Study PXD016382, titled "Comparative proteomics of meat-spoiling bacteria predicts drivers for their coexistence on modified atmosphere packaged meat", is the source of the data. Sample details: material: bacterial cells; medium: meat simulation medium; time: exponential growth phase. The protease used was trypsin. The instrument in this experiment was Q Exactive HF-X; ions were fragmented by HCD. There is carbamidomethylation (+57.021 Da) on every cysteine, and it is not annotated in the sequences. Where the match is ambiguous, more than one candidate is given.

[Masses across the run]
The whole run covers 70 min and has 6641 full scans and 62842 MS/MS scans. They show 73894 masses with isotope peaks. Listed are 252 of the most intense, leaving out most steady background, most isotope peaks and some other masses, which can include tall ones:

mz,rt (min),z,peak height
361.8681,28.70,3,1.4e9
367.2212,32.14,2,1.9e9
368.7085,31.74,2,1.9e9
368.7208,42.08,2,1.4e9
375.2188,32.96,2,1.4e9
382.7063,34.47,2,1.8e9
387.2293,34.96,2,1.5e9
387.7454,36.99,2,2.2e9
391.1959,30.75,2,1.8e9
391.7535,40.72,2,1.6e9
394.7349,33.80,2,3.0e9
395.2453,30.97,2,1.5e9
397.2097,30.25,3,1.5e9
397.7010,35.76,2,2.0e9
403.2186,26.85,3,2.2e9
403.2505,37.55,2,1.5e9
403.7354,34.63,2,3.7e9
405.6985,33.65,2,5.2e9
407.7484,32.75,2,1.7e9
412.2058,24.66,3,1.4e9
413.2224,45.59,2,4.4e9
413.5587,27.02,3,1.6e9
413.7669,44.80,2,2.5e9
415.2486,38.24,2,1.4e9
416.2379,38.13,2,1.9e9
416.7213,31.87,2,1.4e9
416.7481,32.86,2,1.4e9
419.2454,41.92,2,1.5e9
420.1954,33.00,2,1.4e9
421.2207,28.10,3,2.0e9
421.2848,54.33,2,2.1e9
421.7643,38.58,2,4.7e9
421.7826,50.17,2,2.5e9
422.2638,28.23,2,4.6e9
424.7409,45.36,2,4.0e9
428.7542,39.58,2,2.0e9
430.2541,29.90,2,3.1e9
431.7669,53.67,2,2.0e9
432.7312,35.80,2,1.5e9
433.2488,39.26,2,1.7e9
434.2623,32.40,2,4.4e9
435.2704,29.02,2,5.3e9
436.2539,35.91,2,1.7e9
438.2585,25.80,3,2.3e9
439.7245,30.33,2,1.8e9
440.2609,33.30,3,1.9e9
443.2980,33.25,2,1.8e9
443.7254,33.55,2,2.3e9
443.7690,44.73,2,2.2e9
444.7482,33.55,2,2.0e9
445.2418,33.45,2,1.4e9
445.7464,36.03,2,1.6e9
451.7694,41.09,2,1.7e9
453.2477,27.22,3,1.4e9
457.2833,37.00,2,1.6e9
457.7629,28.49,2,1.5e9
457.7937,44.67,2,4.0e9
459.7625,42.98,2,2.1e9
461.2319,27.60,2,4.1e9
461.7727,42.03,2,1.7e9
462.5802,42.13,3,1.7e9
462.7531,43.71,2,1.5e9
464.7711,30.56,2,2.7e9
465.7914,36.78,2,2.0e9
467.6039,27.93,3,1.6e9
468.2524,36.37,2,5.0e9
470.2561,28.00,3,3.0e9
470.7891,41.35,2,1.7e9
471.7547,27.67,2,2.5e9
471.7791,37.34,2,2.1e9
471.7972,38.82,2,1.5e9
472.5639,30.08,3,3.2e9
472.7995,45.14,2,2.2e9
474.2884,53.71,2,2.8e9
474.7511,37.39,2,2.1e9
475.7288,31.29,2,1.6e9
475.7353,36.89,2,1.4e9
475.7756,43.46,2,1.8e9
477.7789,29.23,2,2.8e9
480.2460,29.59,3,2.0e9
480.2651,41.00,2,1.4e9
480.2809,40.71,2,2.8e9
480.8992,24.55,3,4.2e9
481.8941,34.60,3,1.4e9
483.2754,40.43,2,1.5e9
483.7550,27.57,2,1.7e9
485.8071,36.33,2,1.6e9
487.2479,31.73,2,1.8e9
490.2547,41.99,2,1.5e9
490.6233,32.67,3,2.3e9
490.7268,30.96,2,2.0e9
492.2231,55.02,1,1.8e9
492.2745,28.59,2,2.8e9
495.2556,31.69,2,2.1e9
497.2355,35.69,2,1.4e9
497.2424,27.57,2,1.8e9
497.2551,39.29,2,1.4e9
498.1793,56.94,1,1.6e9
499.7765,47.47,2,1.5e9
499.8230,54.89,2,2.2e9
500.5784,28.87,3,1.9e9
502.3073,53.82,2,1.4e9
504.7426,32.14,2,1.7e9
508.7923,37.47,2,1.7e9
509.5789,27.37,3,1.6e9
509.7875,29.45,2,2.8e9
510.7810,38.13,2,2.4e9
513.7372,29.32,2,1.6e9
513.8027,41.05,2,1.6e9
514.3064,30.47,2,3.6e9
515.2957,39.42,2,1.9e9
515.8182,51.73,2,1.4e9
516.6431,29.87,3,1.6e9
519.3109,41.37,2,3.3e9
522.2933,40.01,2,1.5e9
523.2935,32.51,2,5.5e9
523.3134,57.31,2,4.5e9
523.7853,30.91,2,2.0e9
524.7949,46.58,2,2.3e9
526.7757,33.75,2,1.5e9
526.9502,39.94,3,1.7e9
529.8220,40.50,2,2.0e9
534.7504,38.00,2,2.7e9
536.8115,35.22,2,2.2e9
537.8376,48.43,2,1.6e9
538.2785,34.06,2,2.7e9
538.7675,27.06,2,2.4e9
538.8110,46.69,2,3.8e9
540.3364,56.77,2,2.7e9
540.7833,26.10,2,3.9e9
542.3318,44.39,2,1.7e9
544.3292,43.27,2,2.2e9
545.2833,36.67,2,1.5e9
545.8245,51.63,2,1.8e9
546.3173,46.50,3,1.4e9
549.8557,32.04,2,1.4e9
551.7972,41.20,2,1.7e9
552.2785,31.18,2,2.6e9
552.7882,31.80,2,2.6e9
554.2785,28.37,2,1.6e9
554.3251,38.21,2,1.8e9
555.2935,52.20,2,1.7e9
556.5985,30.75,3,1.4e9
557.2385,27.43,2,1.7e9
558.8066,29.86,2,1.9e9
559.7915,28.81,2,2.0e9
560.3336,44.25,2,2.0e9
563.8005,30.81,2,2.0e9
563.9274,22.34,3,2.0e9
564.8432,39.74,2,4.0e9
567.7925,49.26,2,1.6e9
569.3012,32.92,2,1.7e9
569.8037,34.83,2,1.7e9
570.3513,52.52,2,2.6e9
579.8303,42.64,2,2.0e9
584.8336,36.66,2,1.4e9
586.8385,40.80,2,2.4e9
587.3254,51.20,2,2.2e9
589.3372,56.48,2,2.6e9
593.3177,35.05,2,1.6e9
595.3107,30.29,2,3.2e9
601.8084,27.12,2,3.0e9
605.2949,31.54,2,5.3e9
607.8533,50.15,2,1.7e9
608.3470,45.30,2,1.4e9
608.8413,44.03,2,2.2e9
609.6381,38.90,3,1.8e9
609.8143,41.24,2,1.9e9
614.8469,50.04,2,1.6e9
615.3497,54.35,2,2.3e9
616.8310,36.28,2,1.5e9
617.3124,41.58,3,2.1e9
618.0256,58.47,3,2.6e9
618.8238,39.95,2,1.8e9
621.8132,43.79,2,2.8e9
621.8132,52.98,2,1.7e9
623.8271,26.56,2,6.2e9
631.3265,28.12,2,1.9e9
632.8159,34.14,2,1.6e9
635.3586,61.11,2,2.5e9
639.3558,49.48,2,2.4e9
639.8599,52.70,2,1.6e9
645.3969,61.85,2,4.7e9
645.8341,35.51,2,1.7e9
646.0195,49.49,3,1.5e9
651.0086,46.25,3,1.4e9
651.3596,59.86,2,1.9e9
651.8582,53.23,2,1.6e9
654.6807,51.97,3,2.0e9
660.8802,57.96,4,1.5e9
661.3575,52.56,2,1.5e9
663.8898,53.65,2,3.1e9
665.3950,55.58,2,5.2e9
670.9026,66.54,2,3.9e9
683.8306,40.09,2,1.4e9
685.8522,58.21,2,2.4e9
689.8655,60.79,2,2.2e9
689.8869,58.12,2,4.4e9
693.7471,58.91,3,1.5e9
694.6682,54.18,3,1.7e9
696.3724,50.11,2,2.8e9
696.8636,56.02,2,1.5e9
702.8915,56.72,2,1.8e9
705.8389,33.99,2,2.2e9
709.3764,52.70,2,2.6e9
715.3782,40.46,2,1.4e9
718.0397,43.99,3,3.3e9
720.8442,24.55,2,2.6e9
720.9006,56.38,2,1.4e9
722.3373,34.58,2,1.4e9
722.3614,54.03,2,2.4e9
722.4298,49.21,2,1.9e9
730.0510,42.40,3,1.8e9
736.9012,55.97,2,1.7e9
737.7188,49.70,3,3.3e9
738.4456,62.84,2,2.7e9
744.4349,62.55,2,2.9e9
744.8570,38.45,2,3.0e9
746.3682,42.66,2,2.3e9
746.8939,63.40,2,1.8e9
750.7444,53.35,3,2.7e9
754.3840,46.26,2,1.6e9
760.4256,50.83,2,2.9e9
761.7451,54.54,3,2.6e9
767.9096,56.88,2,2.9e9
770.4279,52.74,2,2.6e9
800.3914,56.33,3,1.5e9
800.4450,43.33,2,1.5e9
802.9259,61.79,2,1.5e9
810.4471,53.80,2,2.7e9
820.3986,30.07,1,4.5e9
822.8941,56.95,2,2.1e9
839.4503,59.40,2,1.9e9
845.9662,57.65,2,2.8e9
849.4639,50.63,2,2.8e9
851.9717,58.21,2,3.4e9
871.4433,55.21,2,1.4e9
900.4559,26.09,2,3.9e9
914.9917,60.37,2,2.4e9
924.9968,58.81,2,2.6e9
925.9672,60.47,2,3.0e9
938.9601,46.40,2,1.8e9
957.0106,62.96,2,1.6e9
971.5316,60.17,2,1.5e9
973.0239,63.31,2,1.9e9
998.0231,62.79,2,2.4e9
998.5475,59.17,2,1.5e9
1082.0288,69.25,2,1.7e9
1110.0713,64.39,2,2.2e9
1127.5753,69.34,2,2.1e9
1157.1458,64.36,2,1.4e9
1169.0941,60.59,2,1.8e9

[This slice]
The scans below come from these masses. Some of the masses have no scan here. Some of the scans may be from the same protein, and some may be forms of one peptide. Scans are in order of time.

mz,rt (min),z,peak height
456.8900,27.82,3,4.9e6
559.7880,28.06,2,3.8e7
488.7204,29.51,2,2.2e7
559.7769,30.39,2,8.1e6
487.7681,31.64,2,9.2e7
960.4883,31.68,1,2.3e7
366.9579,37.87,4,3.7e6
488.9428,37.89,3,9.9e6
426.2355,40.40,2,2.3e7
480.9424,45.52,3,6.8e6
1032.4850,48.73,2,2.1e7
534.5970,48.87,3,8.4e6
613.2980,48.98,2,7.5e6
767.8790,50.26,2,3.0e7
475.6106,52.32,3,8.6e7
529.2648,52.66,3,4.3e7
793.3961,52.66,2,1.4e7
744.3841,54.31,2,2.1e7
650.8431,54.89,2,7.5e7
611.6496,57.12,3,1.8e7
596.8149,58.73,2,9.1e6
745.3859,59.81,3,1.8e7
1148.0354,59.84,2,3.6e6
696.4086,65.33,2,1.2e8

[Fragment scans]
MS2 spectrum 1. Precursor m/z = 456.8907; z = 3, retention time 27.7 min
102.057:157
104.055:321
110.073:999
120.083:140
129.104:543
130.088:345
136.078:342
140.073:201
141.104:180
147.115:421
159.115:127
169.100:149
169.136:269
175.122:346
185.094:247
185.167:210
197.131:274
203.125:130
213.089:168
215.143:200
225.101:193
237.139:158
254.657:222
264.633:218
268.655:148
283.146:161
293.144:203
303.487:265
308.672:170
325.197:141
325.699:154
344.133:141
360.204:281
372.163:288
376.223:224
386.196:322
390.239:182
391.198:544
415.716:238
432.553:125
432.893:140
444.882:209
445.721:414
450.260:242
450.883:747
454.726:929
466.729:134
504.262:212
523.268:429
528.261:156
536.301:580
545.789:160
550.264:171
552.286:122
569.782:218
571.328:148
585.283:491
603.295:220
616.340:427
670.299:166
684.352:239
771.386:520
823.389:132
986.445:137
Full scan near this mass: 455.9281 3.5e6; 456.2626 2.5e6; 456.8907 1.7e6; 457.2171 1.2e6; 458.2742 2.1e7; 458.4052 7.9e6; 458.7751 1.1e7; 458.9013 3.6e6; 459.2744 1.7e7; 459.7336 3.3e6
Peak identities: 175.12 y1, 391.20 y3, 528.26 y4, 264.63 y4++, 585.28 y5, 293.14 y5++, 684.35 y6, 771.39 y7, 386.20 y7++, 454.73 y8++, 504.26 y9++, 569.78 y10++, 445.72 y8-H2O++, 213.09 b2-H2O, 344.13 b3-H2O, 823.39 b8-H2O, 102.06 a1, 450.88 p-H2O+++, 225.10 HS internal, 237.14 VH internal, 104.06 imm M, 110.07 imm H
Shortlist:
* ETMVHSVGHSER 0.99

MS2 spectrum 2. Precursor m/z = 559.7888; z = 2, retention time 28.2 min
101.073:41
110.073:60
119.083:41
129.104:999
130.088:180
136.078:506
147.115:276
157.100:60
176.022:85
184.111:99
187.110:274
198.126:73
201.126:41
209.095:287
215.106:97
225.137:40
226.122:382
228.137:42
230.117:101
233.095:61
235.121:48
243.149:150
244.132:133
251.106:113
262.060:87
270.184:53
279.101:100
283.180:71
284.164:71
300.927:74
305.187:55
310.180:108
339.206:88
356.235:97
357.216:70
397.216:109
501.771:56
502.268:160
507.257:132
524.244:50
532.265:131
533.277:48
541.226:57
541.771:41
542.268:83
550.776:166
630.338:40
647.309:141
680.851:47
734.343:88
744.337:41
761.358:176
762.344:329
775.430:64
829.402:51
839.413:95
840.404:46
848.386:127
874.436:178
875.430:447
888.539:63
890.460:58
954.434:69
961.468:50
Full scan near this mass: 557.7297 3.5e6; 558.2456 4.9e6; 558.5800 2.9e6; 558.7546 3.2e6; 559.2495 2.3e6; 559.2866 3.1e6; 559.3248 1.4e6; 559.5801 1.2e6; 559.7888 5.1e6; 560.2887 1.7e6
Peak identities: 147.12 y1, 305.19 y3, 734.34 y7, 848.39 y8, 961.47 y9, 157.10 b2, 270.18 b3, 130.09 y1-NH3, 954.43 b10-NH3, 129.10 a2, 550.78 p-NH3++
Shortlist:
* GVLNGENEASK as its M+1 isotope 0.80
* something unlisted 0.20

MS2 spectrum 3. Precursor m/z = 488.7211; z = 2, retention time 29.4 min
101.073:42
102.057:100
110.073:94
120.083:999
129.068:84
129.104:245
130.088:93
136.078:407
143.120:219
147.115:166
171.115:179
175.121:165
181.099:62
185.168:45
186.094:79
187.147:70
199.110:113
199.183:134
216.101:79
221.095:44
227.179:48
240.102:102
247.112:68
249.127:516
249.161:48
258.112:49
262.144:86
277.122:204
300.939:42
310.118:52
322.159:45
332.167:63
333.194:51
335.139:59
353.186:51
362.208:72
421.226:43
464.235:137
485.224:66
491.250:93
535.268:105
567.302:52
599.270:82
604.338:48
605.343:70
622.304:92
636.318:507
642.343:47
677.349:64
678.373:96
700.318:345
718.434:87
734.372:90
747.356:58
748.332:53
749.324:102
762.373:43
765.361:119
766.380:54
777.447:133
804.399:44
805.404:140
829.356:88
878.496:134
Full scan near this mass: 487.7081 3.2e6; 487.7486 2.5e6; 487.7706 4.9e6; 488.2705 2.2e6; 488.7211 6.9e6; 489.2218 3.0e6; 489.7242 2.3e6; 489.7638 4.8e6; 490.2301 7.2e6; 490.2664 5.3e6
Peak identities: 175.12 y1, 322.16 y2, 485.22 y3, 599.27 y4, 700.32 y5, 829.36 y6, 277.12 b2, 421.23 y3-CH4SO, 535.27 y4-CH4SO, 636.32 y5-CH4SO, 765.36 y6-CH4SO, 249.13 a2, 102.06 imm E, 120.08 imm F, 136.08 imm Y
Shortlist:
* FETNYM(ox)R 0.95

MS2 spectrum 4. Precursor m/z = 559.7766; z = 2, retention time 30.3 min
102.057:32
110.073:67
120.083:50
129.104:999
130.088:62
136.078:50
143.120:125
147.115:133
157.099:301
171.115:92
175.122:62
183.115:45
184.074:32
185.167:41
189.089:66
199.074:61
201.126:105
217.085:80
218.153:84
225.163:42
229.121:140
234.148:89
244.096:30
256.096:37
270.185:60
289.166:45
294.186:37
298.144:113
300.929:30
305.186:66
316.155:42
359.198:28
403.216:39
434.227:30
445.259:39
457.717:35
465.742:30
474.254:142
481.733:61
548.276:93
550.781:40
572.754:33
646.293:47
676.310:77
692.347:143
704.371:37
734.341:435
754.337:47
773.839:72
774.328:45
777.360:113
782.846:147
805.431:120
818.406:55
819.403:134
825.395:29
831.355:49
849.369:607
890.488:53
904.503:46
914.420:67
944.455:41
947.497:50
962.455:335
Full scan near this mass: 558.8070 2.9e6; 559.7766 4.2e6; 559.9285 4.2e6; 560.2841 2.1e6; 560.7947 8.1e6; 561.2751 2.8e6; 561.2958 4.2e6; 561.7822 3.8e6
Peak identities: 147.12 y1, 234.15 y2, 305.19 y3, 434.23 y4, 548.28 y5, 734.34 y7, 849.37 y8, 962.46 y9, 481.73 y9++, 157.10 b2, 270.19 b3, 130.09 y1-NH3, 831.36 y8-H2O, 129.10 a2, 201.13 LN(deam)-CO internal, 229.12 LN(deam) internal, 244.10 EN internal, 102.06 imm E
Shortlist:
* GVLN(deam)GENEASK 0.99

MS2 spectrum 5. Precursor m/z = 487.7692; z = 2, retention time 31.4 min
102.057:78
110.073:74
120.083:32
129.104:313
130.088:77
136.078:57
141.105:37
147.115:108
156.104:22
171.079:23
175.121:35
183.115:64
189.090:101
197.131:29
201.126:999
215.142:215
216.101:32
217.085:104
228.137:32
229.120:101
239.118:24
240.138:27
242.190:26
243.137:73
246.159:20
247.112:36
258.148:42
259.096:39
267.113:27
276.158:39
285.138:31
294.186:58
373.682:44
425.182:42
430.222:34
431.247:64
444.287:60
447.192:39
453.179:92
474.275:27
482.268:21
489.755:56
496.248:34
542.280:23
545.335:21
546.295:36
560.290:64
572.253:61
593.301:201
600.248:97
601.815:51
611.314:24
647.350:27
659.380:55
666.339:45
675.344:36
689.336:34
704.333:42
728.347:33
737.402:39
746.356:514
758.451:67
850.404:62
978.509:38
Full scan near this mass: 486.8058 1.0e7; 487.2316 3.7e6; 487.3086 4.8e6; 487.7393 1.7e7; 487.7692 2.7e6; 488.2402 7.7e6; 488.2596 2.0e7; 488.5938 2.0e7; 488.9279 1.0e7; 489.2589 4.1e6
Peak identities: 147.12 y1, 444.29 y4, 545.34 y5, 659.38 y6, 758.45 y7, 217.09 b2, 129.10 y1-H2O, 130.09 y1-NH3, 189.09 a2, 102.06 imm E
Shortlist:
* SEVNTPLSK 0.85
* something unlisted 0.15
Probably mixed in: DLGEEHFK/2 at m/z 487.74, with 229.12 b2, 294.19 y2, 431.25 y3, 560.29 y4, 689.34 y5, 746.36 y6

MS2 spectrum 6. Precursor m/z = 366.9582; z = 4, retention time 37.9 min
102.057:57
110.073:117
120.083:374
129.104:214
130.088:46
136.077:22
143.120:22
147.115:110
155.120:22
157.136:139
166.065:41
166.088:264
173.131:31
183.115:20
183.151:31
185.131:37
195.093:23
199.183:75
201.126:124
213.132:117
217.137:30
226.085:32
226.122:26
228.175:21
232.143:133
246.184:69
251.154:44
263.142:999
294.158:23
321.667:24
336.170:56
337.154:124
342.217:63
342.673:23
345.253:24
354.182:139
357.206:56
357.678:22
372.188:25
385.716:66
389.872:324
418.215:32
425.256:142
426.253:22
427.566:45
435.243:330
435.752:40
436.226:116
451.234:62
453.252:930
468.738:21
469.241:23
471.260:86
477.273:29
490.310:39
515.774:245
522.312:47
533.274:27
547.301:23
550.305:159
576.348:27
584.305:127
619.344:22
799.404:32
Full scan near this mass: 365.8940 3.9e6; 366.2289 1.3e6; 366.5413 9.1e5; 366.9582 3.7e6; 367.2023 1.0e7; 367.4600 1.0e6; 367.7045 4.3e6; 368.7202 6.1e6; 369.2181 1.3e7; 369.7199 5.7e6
Peak identities: 232.14 y2, 515.77 y9++, 584.31 y10++, 389.87 y10+++, 427.57 y11+++, 185.13 b2, 157.14 a2, 102.06 imm E, 110.07 imm H
Shortlist:
* ALIHGLIRDEDGR 0.90

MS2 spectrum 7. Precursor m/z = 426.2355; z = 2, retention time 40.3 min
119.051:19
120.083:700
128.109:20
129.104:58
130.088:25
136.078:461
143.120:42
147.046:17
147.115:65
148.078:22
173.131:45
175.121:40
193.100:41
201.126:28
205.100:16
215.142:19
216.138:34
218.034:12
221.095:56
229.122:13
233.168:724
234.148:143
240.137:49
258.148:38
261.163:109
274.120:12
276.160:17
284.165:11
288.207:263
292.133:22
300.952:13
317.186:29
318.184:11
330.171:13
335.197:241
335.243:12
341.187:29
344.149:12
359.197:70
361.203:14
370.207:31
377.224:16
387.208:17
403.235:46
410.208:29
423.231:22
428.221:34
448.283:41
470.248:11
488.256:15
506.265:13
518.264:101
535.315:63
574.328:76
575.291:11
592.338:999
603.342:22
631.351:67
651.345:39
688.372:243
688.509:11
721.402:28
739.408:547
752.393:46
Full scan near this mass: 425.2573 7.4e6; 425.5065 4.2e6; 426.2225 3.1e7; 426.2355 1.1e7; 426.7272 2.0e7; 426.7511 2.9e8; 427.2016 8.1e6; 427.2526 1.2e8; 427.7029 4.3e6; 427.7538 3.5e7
Peak identities: 147.12 y1, 276.16 y2, 423.23 y3, 651.35 y5, 752.39 y6, 201.13 b2, 129.10 y1-H2O, 130.09 y1-NH3, 258.15 y2-H2O, 173.13 a2, 120.08 imm F
Shortlist:
* VTDLFEK 0.70
* something unlisted 0.30
Probably mixed in: LFGSITSK/2 at m/z 426.75, with 234.15 y2, 261.16 b2, 318.18 b3, 335.20 y3, 448.28 y4, 535.32 y5, 592.34 y6, 739.41 y7

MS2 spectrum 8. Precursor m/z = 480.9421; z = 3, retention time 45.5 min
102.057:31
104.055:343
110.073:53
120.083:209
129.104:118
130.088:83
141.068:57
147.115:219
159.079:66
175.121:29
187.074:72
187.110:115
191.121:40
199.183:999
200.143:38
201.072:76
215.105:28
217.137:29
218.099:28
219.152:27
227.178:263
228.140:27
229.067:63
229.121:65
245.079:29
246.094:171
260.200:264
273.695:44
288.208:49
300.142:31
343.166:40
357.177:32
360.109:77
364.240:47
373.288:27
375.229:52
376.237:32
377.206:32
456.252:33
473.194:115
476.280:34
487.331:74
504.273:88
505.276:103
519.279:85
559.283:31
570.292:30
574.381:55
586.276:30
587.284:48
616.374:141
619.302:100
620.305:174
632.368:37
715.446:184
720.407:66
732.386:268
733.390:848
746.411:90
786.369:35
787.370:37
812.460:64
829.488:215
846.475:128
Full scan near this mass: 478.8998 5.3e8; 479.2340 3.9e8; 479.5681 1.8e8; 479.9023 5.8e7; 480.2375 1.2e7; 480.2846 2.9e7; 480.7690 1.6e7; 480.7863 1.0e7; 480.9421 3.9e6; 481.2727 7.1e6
Peak identities: 147.12 y1, 377.21 y3, 476.28 y4, 720.41 y6, 227.18 b2, 364.24 b3, 574.38 b5, 129.10 y1-H2O, 130.09 y1-NH3, 199.18 a2, 102.06 imm E, 104.06 imm M, 110.07 imm H, 120.08 imm F
Shortlist:
* LLHPIM(ox)PFVTEK 0.99
Probably mixed in: MNVENIIK/2 at m/z 480.77, with 246.09 b2, 260.20 y2, 373.29 y3, 487.33 y4, 616.37 y5, 715.45 y6, 829.49 y7

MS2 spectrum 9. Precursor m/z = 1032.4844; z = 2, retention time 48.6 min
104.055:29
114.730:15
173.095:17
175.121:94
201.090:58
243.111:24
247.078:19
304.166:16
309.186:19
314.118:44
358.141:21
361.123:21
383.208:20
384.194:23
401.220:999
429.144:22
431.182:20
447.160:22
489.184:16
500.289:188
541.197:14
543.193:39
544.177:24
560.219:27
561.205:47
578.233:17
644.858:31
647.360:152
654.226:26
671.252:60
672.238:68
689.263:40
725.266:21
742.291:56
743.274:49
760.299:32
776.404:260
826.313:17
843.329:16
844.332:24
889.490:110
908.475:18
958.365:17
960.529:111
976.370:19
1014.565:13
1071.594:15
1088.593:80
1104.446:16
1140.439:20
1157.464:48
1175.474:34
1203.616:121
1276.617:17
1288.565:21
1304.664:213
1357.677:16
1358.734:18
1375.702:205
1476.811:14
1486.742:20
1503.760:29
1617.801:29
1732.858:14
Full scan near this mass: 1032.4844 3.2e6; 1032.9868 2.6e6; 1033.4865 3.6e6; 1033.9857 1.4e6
Peak identities: 175.12 y1, 304.17 y2, 401.22 y3, 500.29 y4, 647.36 y5, 776.40 y6, 889.49 y7, 960.53 y8, 1088.59 y9, 1203.62 y10, 1304.66 y11, 1375.70 y12, 1503.76 y13, 1617.80 y14, 201.09 b2, 447.16 b4, 561.21 b5, 689.26 b6, 760.30 b7, 1104.45 b10, 1175.47 b11, 1288.57 b12, 383.21 y3-H2O, 384.19 y3-NH3, 1486.74 y13-NH3, 314.12 b3-H2O, 543.19 b5-H2O, 544.18 b5-NH3, 671.25 b6-H2O, 672.24 b6-NH3, 742.29 b7-H2O, 743.27 b7-NH3, 844.33 b8-NH3, 958.37 b9-H2O, 1157.46 b11-H2O, 173.10 a2, 243.11 NQ internal, 247.08 MD internal, 358.14 DNQ internal, 361.12 MDN internal, 489.18 MDNQ internal, 104.06 imm M
Shortlist:
* EAMDNQATDQAIEFVPER 0.99

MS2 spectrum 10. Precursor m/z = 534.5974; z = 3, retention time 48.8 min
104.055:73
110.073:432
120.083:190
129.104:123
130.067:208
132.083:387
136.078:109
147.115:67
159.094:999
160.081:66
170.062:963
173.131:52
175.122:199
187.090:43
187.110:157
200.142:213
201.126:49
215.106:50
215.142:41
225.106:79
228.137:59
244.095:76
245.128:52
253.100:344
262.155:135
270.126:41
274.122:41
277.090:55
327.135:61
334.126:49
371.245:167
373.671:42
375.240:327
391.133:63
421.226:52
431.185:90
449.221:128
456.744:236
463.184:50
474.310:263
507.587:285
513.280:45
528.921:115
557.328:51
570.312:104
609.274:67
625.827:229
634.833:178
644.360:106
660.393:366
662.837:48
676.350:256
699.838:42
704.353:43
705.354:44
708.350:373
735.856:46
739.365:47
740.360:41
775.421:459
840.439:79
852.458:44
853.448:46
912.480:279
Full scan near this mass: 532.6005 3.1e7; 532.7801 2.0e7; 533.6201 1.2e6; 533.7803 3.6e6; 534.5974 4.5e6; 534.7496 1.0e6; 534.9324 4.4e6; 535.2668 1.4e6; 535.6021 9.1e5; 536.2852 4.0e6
Peak identities: 175.12 y1, 262.16 y2, 375.24 y3, 474.31 y4, 660.39 y5, 775.42 y6, 912.48 y7, 456.74 y7++, 570.31 y9++, 634.83 y10++, 708.35 y11++, 334.13 b2, 245.13 y2-NH3, 625.83 y10-H2O++, 676.35 y11-CH4SO++, 699.84 y11-NH3++, 270.13 b2-CH4SO, 463.18 b7-NH3++, 528.92 p-NH3+++, 173.13 IS-CO internal, 200.14 NI-CO internal, 201.13 IS internal, 228.14 NI internal, 244.10 EN internal, 277.09 M(ox)E internal, 391.13 M(ox)EN internal, 104.06 imm M, 110.07 imm H, 159.09 imm W
Shortlist:
* WM(ox)ENIHDWVISR 0.99

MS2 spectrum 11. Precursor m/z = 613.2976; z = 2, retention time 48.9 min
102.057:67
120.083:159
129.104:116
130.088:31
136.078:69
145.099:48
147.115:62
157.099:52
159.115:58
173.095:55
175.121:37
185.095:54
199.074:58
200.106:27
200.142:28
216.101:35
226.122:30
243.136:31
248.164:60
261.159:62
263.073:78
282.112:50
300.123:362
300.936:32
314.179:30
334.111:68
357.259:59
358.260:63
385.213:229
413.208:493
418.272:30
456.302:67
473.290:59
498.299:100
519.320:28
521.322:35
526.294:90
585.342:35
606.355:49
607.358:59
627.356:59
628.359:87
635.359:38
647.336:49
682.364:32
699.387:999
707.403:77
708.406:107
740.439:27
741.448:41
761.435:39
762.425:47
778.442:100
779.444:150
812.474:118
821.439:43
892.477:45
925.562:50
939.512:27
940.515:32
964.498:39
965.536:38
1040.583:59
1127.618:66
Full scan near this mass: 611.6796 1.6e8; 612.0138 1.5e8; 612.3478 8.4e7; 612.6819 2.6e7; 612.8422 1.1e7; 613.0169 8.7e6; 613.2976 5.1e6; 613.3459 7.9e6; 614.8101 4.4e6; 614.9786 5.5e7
Peak identities: 147.12 y1, 261.16 y2, 635.36 y5, 821.44 y6, 892.48 y7, 263.07 b2, 334.11 b3, 129.10 y1-H2O, 130.09 y1-NH3, 199.07 b2-CH4SO, 120.08 imm F
Shortlist:
* M(ox)DAAWNFINK 0.90

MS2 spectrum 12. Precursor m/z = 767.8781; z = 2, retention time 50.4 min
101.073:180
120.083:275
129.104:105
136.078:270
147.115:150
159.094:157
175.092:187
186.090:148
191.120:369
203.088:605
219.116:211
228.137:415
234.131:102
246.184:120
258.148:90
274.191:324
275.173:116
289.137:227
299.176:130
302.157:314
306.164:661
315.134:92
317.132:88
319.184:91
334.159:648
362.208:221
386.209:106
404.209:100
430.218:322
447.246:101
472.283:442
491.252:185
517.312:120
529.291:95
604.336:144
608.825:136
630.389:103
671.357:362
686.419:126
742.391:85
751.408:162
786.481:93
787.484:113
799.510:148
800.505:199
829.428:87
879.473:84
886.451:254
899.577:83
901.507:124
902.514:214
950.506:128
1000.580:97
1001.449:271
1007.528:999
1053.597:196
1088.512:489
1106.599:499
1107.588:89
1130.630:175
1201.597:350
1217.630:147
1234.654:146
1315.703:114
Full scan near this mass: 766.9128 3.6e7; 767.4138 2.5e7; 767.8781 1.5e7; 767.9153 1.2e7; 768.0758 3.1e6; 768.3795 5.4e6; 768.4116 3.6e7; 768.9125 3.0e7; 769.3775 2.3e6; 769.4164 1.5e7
Peak identities: 274.19 y2, 671.36 y6, 742.39 y7, 829.43 y8, 886.45 y9, 1088.51 y11, 1201.60 y12, 334.16 b2, 447.25 b3, 1001.45 b10-NH3, 306.16 a2, 101.07 imm Q, 120.08 imm F, 159.09 imm W
Shortlist:
* WFLSN(deam)GSAPGQDVR 0.98

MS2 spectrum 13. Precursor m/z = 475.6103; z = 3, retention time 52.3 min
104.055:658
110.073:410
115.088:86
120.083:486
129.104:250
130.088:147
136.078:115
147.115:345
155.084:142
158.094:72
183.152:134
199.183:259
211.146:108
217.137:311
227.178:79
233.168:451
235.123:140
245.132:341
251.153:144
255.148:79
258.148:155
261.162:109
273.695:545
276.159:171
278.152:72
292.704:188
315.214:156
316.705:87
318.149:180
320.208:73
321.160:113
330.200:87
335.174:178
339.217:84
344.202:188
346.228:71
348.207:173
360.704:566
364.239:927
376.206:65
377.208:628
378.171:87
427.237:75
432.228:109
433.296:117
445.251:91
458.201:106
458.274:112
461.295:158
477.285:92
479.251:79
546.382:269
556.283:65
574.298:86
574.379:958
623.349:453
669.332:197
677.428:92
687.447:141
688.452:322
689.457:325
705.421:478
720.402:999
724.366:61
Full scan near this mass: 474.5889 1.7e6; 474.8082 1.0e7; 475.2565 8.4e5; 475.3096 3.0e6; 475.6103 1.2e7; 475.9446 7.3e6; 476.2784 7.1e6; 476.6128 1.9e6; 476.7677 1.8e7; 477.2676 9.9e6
Against scan 8, the neutral mass is about 16.00 Da lighter. Shared peaks include that scan's b2, b3, b5, y1, y3 and y6.
Peak identities: 147.12 y1, 276.16 y2, 377.21 y3, 623.35 y5, 720.40 y6, 360.70 y6++, 227.18 b2, 364.24 b3, 461.30 b4, 574.38 b5, 705.42 b6, 129.10 y1-H2O, 130.09 y1-NH3, 258.15 y2-H2O, 346.23 b3-H2O, 199.18 a2, 433.30 a4, 546.38 a5, 677.43 a6, 183.15 PI-CO internal, 211.15 PI internal, 217.14 PF-CO internal, 235.12 HP internal, 245.13 PF internal, 251.15 LH internal, 344.20 PFV internal, 348.21 LHP internal, 445.25 PFVT internal, 479.25 HPIM internal, 574.30 PFVTE internal, 104.06 imm M, 110.07 imm H, 120.08 imm F
Shortlist:
* LLHPIMPFVTEK 0.99

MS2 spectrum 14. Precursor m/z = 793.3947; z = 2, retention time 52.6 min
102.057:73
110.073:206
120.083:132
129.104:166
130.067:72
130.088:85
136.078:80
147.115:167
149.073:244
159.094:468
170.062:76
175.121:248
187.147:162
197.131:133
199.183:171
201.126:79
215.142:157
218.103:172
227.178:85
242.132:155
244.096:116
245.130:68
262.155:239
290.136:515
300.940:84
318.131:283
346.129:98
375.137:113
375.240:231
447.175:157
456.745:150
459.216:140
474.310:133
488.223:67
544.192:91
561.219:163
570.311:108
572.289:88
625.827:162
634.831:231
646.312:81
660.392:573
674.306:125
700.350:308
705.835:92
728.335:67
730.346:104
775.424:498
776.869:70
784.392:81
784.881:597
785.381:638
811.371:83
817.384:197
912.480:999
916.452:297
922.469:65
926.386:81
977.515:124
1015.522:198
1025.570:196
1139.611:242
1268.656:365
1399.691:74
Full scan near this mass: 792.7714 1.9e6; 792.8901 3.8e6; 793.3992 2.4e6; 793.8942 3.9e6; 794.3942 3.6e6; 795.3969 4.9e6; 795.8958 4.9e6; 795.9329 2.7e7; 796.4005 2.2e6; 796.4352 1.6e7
Relative to scan 10, the neutral mass is about 16.00 Da lighter. Shared peaks include scan 10's y3, y4, y5, y6, y7, y7++, y9++ and y10++. Shifted by that mass, divided by the ion's charge: scan 10's b2 to 318.13, y11++ to 700.35.
Peak identities: 175.12 y1, 262.16 y2, 375.24 y3, 474.31 y4, 660.39 y5, 775.42 y6, 912.48 y7, 456.75 y7++, 1025.57 y8, 1139.61 y9, 570.31 y9++, 1268.66 y10, 634.83 y10++, 1399.69 y11, 700.35 y11++, 318.13 b2, 447.18 b3, 561.22 b4, 674.31 b5, 811.37 b6, 926.39 b7, 245.13 y2-NH3, 625.83 y10-H2O++, 544.19 b4-NH3, 290.14 a2, 646.31 a5, 784.39 p-H2O++, 784.88 p-NH3++, 201.13 IS internal, 244.10 EN internal, 375.14 MEN internal, 488.22 MENI internal, 102.06 imm E, 110.07 imm H, 159.09 imm W, 785.38 p-NH3++ iso1
Shortlist:
* WMENIHDWVISR 0.99
Probably mixed in: LTEDLVVSGTFYDK/2 at m/z 793.91, with 147.12 y1, 215.14 b2, 459.22 b4, 730.35 y6, 817.38 y7, 916.45 y8, 1015.52 y9

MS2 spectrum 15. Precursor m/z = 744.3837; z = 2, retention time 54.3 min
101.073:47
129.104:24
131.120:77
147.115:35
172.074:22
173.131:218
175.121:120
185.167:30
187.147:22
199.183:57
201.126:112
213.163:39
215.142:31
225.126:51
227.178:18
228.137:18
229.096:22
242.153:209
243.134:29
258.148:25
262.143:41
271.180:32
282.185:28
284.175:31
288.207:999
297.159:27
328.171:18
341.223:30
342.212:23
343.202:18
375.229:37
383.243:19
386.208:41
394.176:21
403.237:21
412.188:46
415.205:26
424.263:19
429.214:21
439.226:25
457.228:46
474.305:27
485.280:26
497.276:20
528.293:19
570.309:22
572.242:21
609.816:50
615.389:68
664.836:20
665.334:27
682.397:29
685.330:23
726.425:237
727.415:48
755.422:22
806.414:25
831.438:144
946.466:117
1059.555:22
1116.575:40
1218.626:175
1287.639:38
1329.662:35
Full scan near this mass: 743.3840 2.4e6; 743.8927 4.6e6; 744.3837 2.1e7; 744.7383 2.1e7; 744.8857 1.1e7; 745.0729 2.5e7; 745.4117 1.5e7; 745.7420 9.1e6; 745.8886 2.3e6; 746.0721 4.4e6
Peak identities: 147.12 y1, 262.14 y2, 375.23 y3, 831.44 y7, 946.47 y8, 1059.56 y9, 1116.58 y10, 1287.64 y12, 201.13 b2, 258.15 b3, 429.21 b5, 129.10 y1-H2O, 412.19 b5-NH3, 173.13 a2, 229.10 GNG internal, 685.33 PMEVID internal
Shortlist:
* SLGNGIDPMEVIDK 0.99

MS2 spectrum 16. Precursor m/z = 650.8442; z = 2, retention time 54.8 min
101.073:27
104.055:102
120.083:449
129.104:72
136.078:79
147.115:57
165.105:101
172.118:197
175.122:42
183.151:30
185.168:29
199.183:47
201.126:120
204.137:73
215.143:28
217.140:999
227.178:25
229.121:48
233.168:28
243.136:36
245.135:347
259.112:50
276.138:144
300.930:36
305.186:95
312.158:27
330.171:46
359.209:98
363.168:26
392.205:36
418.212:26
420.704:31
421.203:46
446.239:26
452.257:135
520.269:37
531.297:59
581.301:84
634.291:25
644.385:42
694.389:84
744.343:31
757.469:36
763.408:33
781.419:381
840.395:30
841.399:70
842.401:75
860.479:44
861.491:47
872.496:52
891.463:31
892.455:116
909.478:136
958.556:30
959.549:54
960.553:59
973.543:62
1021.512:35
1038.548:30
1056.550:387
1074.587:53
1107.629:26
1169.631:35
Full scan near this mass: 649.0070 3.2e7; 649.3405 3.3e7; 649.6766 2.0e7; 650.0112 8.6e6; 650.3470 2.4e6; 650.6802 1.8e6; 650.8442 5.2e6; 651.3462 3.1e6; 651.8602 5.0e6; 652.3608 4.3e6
Peak identities: 147.12 y1, 204.14 y2, 305.19 y3, 452.26 y4, 581.30 y5, 694.39 y6, 781.42 y7, 909.48 y8, 1056.55 y9, 1169.63 y10, 245.14 b2, 392.21 b3, 520.27 b4, 129.10 y1-H2O, 763.41 y7-H2O, 891.46 y8-H2O, 892.46 y8-NH3, 446.24 y8-H2O++, 1038.55 y9-H2O, 217.14 a2, 201.13 SL internal, 215.14 LE-CO internal, 243.14 LE internal, 276.14 FQ internal, 312.16 SLE-H2O internal, 330.17 SLE internal, 363.17 FQS internal, 101.07 imm Q, 104.06 imm M, 120.08 imm F
Shortlist:
* MIFQSLEFTGK 0.99

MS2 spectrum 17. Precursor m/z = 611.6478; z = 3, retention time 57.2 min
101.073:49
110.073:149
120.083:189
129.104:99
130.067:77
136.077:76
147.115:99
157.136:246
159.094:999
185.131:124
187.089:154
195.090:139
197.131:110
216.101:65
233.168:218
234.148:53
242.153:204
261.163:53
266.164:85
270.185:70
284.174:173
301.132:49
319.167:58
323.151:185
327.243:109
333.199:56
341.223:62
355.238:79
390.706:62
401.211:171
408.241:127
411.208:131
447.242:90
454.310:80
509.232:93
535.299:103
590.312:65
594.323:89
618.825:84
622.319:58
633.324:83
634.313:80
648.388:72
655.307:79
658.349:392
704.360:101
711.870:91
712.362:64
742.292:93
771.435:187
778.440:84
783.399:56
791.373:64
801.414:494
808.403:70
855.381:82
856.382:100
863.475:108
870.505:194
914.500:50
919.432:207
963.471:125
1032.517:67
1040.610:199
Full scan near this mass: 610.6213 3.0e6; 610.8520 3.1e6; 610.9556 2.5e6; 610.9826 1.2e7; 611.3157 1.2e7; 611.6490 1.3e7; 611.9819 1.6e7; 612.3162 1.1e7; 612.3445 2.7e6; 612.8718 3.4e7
Peak identities: 147.12 y1, 284.17 y2, 447.24 y3, 633.32 y4, 704.36 y5, 801.41 y6, 401.21 y6++, 914.50 y7, 590.31 y9++, 618.83 y10++, 711.87 y11++, 411.21 b3, 791.37 b6, 919.43 b7, 1032.52 b8, 129.10 y1-H2O, 266.16 y2-H2O, 197.13 a2, 323.15 GHQ internal, 509.23 WGHQ internal, 655.31 PAWYH internal, 101.07 imm Q, 110.07 imm H, 136.08 imm Y, 159.09 imm W
Shortlist:
* (pyro)-QLWWGHQIPAWYHK 0.99
Probably mixed in: ETHMNELISQLGMLSK/3 at m/z 610.98, with 234.15 y2, 535.30 y5, 742.29 b6, 855.38 b7, 863.48 y8

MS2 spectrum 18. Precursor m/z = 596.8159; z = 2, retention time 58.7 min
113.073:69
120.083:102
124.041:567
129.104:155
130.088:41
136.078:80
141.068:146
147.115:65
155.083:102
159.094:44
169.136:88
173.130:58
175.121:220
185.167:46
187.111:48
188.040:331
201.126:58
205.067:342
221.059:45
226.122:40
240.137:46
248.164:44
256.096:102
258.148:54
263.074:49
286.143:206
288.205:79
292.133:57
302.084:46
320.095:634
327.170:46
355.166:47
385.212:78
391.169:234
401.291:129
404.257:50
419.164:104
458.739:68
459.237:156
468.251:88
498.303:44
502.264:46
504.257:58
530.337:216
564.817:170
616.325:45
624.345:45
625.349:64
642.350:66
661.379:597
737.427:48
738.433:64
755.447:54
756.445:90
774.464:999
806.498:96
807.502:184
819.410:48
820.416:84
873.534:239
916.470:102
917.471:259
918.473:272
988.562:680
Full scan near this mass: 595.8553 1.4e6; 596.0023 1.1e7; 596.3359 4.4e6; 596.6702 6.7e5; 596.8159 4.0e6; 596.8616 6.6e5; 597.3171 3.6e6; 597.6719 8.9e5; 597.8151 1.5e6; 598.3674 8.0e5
Peak identities: 175.12 y1, 288.21 y2, 401.29 y3, 530.34 y4, 661.38 y5, 774.46 y6, 873.53 y7, 988.56 y8, 205.07 b2, 320.10 b3, 419.16 b4, 141.07 b2-CH4SO, 256.10 b3-CH4SO, 302.08 b3-H2O, 355.17 b4-CH4SO, 391.17 a4, 564.82 p-CH4SO++, 263.07 M(ox)D internal
Shortlist:
* GM(ox)DVLMELIR 0.99
Probably mixed in: EKDGIVIIPGFFGYTK/3 at m/z 595.34, with 147.12 y1, 248.16 y2, 258.15 b2, 468.25 y4, 642.35 b6, 819.41 y7, 916.47 y8

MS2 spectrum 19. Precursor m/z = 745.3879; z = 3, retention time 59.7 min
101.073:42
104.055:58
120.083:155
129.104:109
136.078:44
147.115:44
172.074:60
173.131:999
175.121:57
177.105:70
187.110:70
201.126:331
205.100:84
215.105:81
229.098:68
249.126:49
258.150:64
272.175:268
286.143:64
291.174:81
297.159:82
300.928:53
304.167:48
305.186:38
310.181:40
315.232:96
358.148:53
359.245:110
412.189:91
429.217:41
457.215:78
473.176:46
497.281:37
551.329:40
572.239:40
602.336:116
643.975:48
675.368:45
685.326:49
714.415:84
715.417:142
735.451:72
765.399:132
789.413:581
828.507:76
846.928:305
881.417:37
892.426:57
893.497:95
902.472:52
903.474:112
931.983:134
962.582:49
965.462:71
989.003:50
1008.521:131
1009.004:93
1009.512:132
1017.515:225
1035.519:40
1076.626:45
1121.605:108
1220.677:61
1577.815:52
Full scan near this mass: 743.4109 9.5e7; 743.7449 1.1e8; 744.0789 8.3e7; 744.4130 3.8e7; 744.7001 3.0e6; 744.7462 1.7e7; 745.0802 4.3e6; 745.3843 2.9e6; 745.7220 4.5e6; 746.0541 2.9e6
Against scan 15, the neutral mass is about 746.39 Da heavier. Shared peaks include scan 15's b2, b3 and b5. Moved by the same mass: that scan's y1 to 893.50 (y8 here), y2 to 1008.52 (y9 here), y3 to 1121.61 (y10 here), y7 to 1577.82 (y14 here).
Peak identities: 175.12 y1, 359.25 y3, 602.34 y6, 765.40 y7, 893.50 y8, 1008.52 y9, 1121.61 y10, 1220.68 y11, 675.37 y12++, 1577.82 y14, 789.41 y14++, 846.93 y15++, 903.47 y16++, 931.98 y17++, 989.00 y18++, 1017.52 y19++, 201.13 b2, 258.15 b3, 429.22 b5, 1009.00 y19-NH3++, 412.19 b5-NH3, 965.46 b19-NH3++, 173.13 a2, 172.07 GN internal, 229.10 GNG internal, 358.15 PME internal, 457.22 IDPM internal, 473.18 DPME internal, 104.06 imm M, 136.08 imm Y, 1009.51 y19-NH3++ iso1
Shortlist:
* SLGNGIDPMEVIDKYGADALR 0.99
Probably mixed in: DVAENGGIALFVGTK/2 at m/z 745.91, with 147.12 y1, 215.11 b2, 286.14 b3, 305.19 y3, 551.33 y5, 735.45 y7, 962.58 y10, 1076.63 y11

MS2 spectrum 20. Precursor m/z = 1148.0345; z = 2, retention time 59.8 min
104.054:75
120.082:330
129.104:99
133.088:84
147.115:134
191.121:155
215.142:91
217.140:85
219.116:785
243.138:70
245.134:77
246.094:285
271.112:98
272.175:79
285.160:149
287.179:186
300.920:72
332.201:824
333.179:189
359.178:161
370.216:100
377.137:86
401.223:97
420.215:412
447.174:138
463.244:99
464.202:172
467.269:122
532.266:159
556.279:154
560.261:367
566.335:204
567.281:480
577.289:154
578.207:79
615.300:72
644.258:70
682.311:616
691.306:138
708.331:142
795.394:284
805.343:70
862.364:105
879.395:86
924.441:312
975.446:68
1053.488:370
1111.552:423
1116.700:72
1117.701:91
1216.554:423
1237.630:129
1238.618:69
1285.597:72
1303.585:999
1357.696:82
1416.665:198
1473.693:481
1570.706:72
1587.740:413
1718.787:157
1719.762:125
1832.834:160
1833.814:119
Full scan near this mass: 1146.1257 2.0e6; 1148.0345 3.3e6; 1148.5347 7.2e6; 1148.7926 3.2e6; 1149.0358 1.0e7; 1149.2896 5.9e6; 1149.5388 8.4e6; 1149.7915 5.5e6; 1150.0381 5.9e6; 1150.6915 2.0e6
Peak identities: 147.12 y1, 333.18 y3, 420.22 y4, 567.28 y5, 682.31 y6, 795.39 y7, 924.44 y8, 1053.49 y9, 1216.55 y10, 1303.59 y11, 1416.67 y12, 1473.69 y13, 1587.74 y14, 1718.79 y15, 1832.83 y16, 219.12 b2, 332.20 b3, 463.24 b4, 577.29 b5, 708.33 b6, 879.40 b8, 129.10 y1-H2O, 1570.71 y14-NH3, 560.26 b5-NH3, 691.31 b6-NH3, 805.34 b7-NH3, 862.36 b8-NH3, 975.45 b9-NH3, 191.12 a2, 215.14 EI-CO internal, 217.14 IM-CO internal, 243.14 EI internal, 245.13 IM internal, 246.09 MN internal, 285.16 NGL internal, 359.18 IMN internal, 377.14 MNM internal, 104.05 imm M, 120.08 imm F
Shortlist:
* FAIMNMNGLSYEEIDFSGEK 0.99

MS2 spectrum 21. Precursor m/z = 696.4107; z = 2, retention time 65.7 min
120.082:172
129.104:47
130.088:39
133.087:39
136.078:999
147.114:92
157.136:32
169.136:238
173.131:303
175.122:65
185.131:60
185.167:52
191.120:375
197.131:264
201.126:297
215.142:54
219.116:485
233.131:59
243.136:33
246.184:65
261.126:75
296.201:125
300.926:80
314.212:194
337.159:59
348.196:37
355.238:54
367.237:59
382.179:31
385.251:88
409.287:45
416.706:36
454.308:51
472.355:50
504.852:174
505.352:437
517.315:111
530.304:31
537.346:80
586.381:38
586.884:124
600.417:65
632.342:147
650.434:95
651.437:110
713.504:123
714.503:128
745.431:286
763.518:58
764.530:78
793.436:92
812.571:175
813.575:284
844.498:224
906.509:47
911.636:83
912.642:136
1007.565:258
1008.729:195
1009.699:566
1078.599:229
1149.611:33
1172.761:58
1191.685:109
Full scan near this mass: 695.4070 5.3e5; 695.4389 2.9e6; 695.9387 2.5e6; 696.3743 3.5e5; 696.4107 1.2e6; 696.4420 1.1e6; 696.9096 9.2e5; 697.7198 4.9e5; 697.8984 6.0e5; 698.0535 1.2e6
Peak identities: 175.12 y1, 517.32 y4, 632.34 y5, 745.43 y6, 844.50 y7, 1007.57 y8, 1078.60 y9, 1191.69 y10, 201.13 b2, 314.21 b3, 385.25 b4, 296.20 b3-H2O, 367.24 b4-H2O, 530.30 b5-H2O, 173.13 a2, 348.20 LAY internal, 136.08 imm Y
Shortlist:
* SILAYVLDQTLR 0.99

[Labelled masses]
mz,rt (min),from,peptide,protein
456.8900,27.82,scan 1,ETMVHSVGHSER,valS
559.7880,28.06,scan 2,GVLNGENEASK as its M+1 isotope (uncertain),"valS, if the peptide is right"
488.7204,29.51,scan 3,FETNYM(ox)R,valS
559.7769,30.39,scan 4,GVLN(deam)GENEASK,valS
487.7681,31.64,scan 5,SEVNTPLSK,valS
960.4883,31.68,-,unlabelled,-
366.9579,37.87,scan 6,ALIHGLIRDEDGR,valS
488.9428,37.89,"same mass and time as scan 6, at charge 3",ALIHGLIRDEDGR,valS
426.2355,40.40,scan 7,VTDLFEK (uncertain),"valS, if the peptide is right"
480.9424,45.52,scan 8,LLHPIM(ox)PFVTEK,valS
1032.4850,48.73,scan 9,EAMDNQATDQAIEFVPER,valS
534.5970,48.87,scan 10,WM(ox)ENIHDWVISR,valS
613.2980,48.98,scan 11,M(ox)DAAWNFINK,valS
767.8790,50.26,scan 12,WFLSN(deam)GSAPGQDVR,valS
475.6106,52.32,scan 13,LLHPIMPFVTEK,valS
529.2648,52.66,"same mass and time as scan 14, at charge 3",WMENIHDWVISR,valS
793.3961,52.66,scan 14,WMENIHDWVISR,valS
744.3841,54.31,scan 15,SLGNGIDPMEVIDK,valS
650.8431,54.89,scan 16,MIFQSLEFTGK,valS
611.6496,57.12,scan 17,(pyro)-QLWWGHQIPAWYHK,valS
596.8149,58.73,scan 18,GM(ox)DVLMELIR,valS
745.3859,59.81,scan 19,SLGNGIDPMEVIDKYGADALR,valS
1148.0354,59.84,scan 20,FAIMNMNGLSYEEIDFSGEK,valS
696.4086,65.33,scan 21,SILAYVLDQTLR,valS

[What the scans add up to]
- Scans 1, 3, 4, 5, 6, 8, 9, 10, 11, 12, 13, 14, 15, 16, 17, 18, 19, 20 and 21: 17 peptides of Valine--tRNA ligase (valS, A0AAW9KDL0). These scans cover residues 339-350, 373-423, 495-505, 511-523, 528-562, 568-577, 584-603, 655-665, 670-693, 725-734 and 741-749 of its 881 residues. Scans 2 and 7 may belong here too.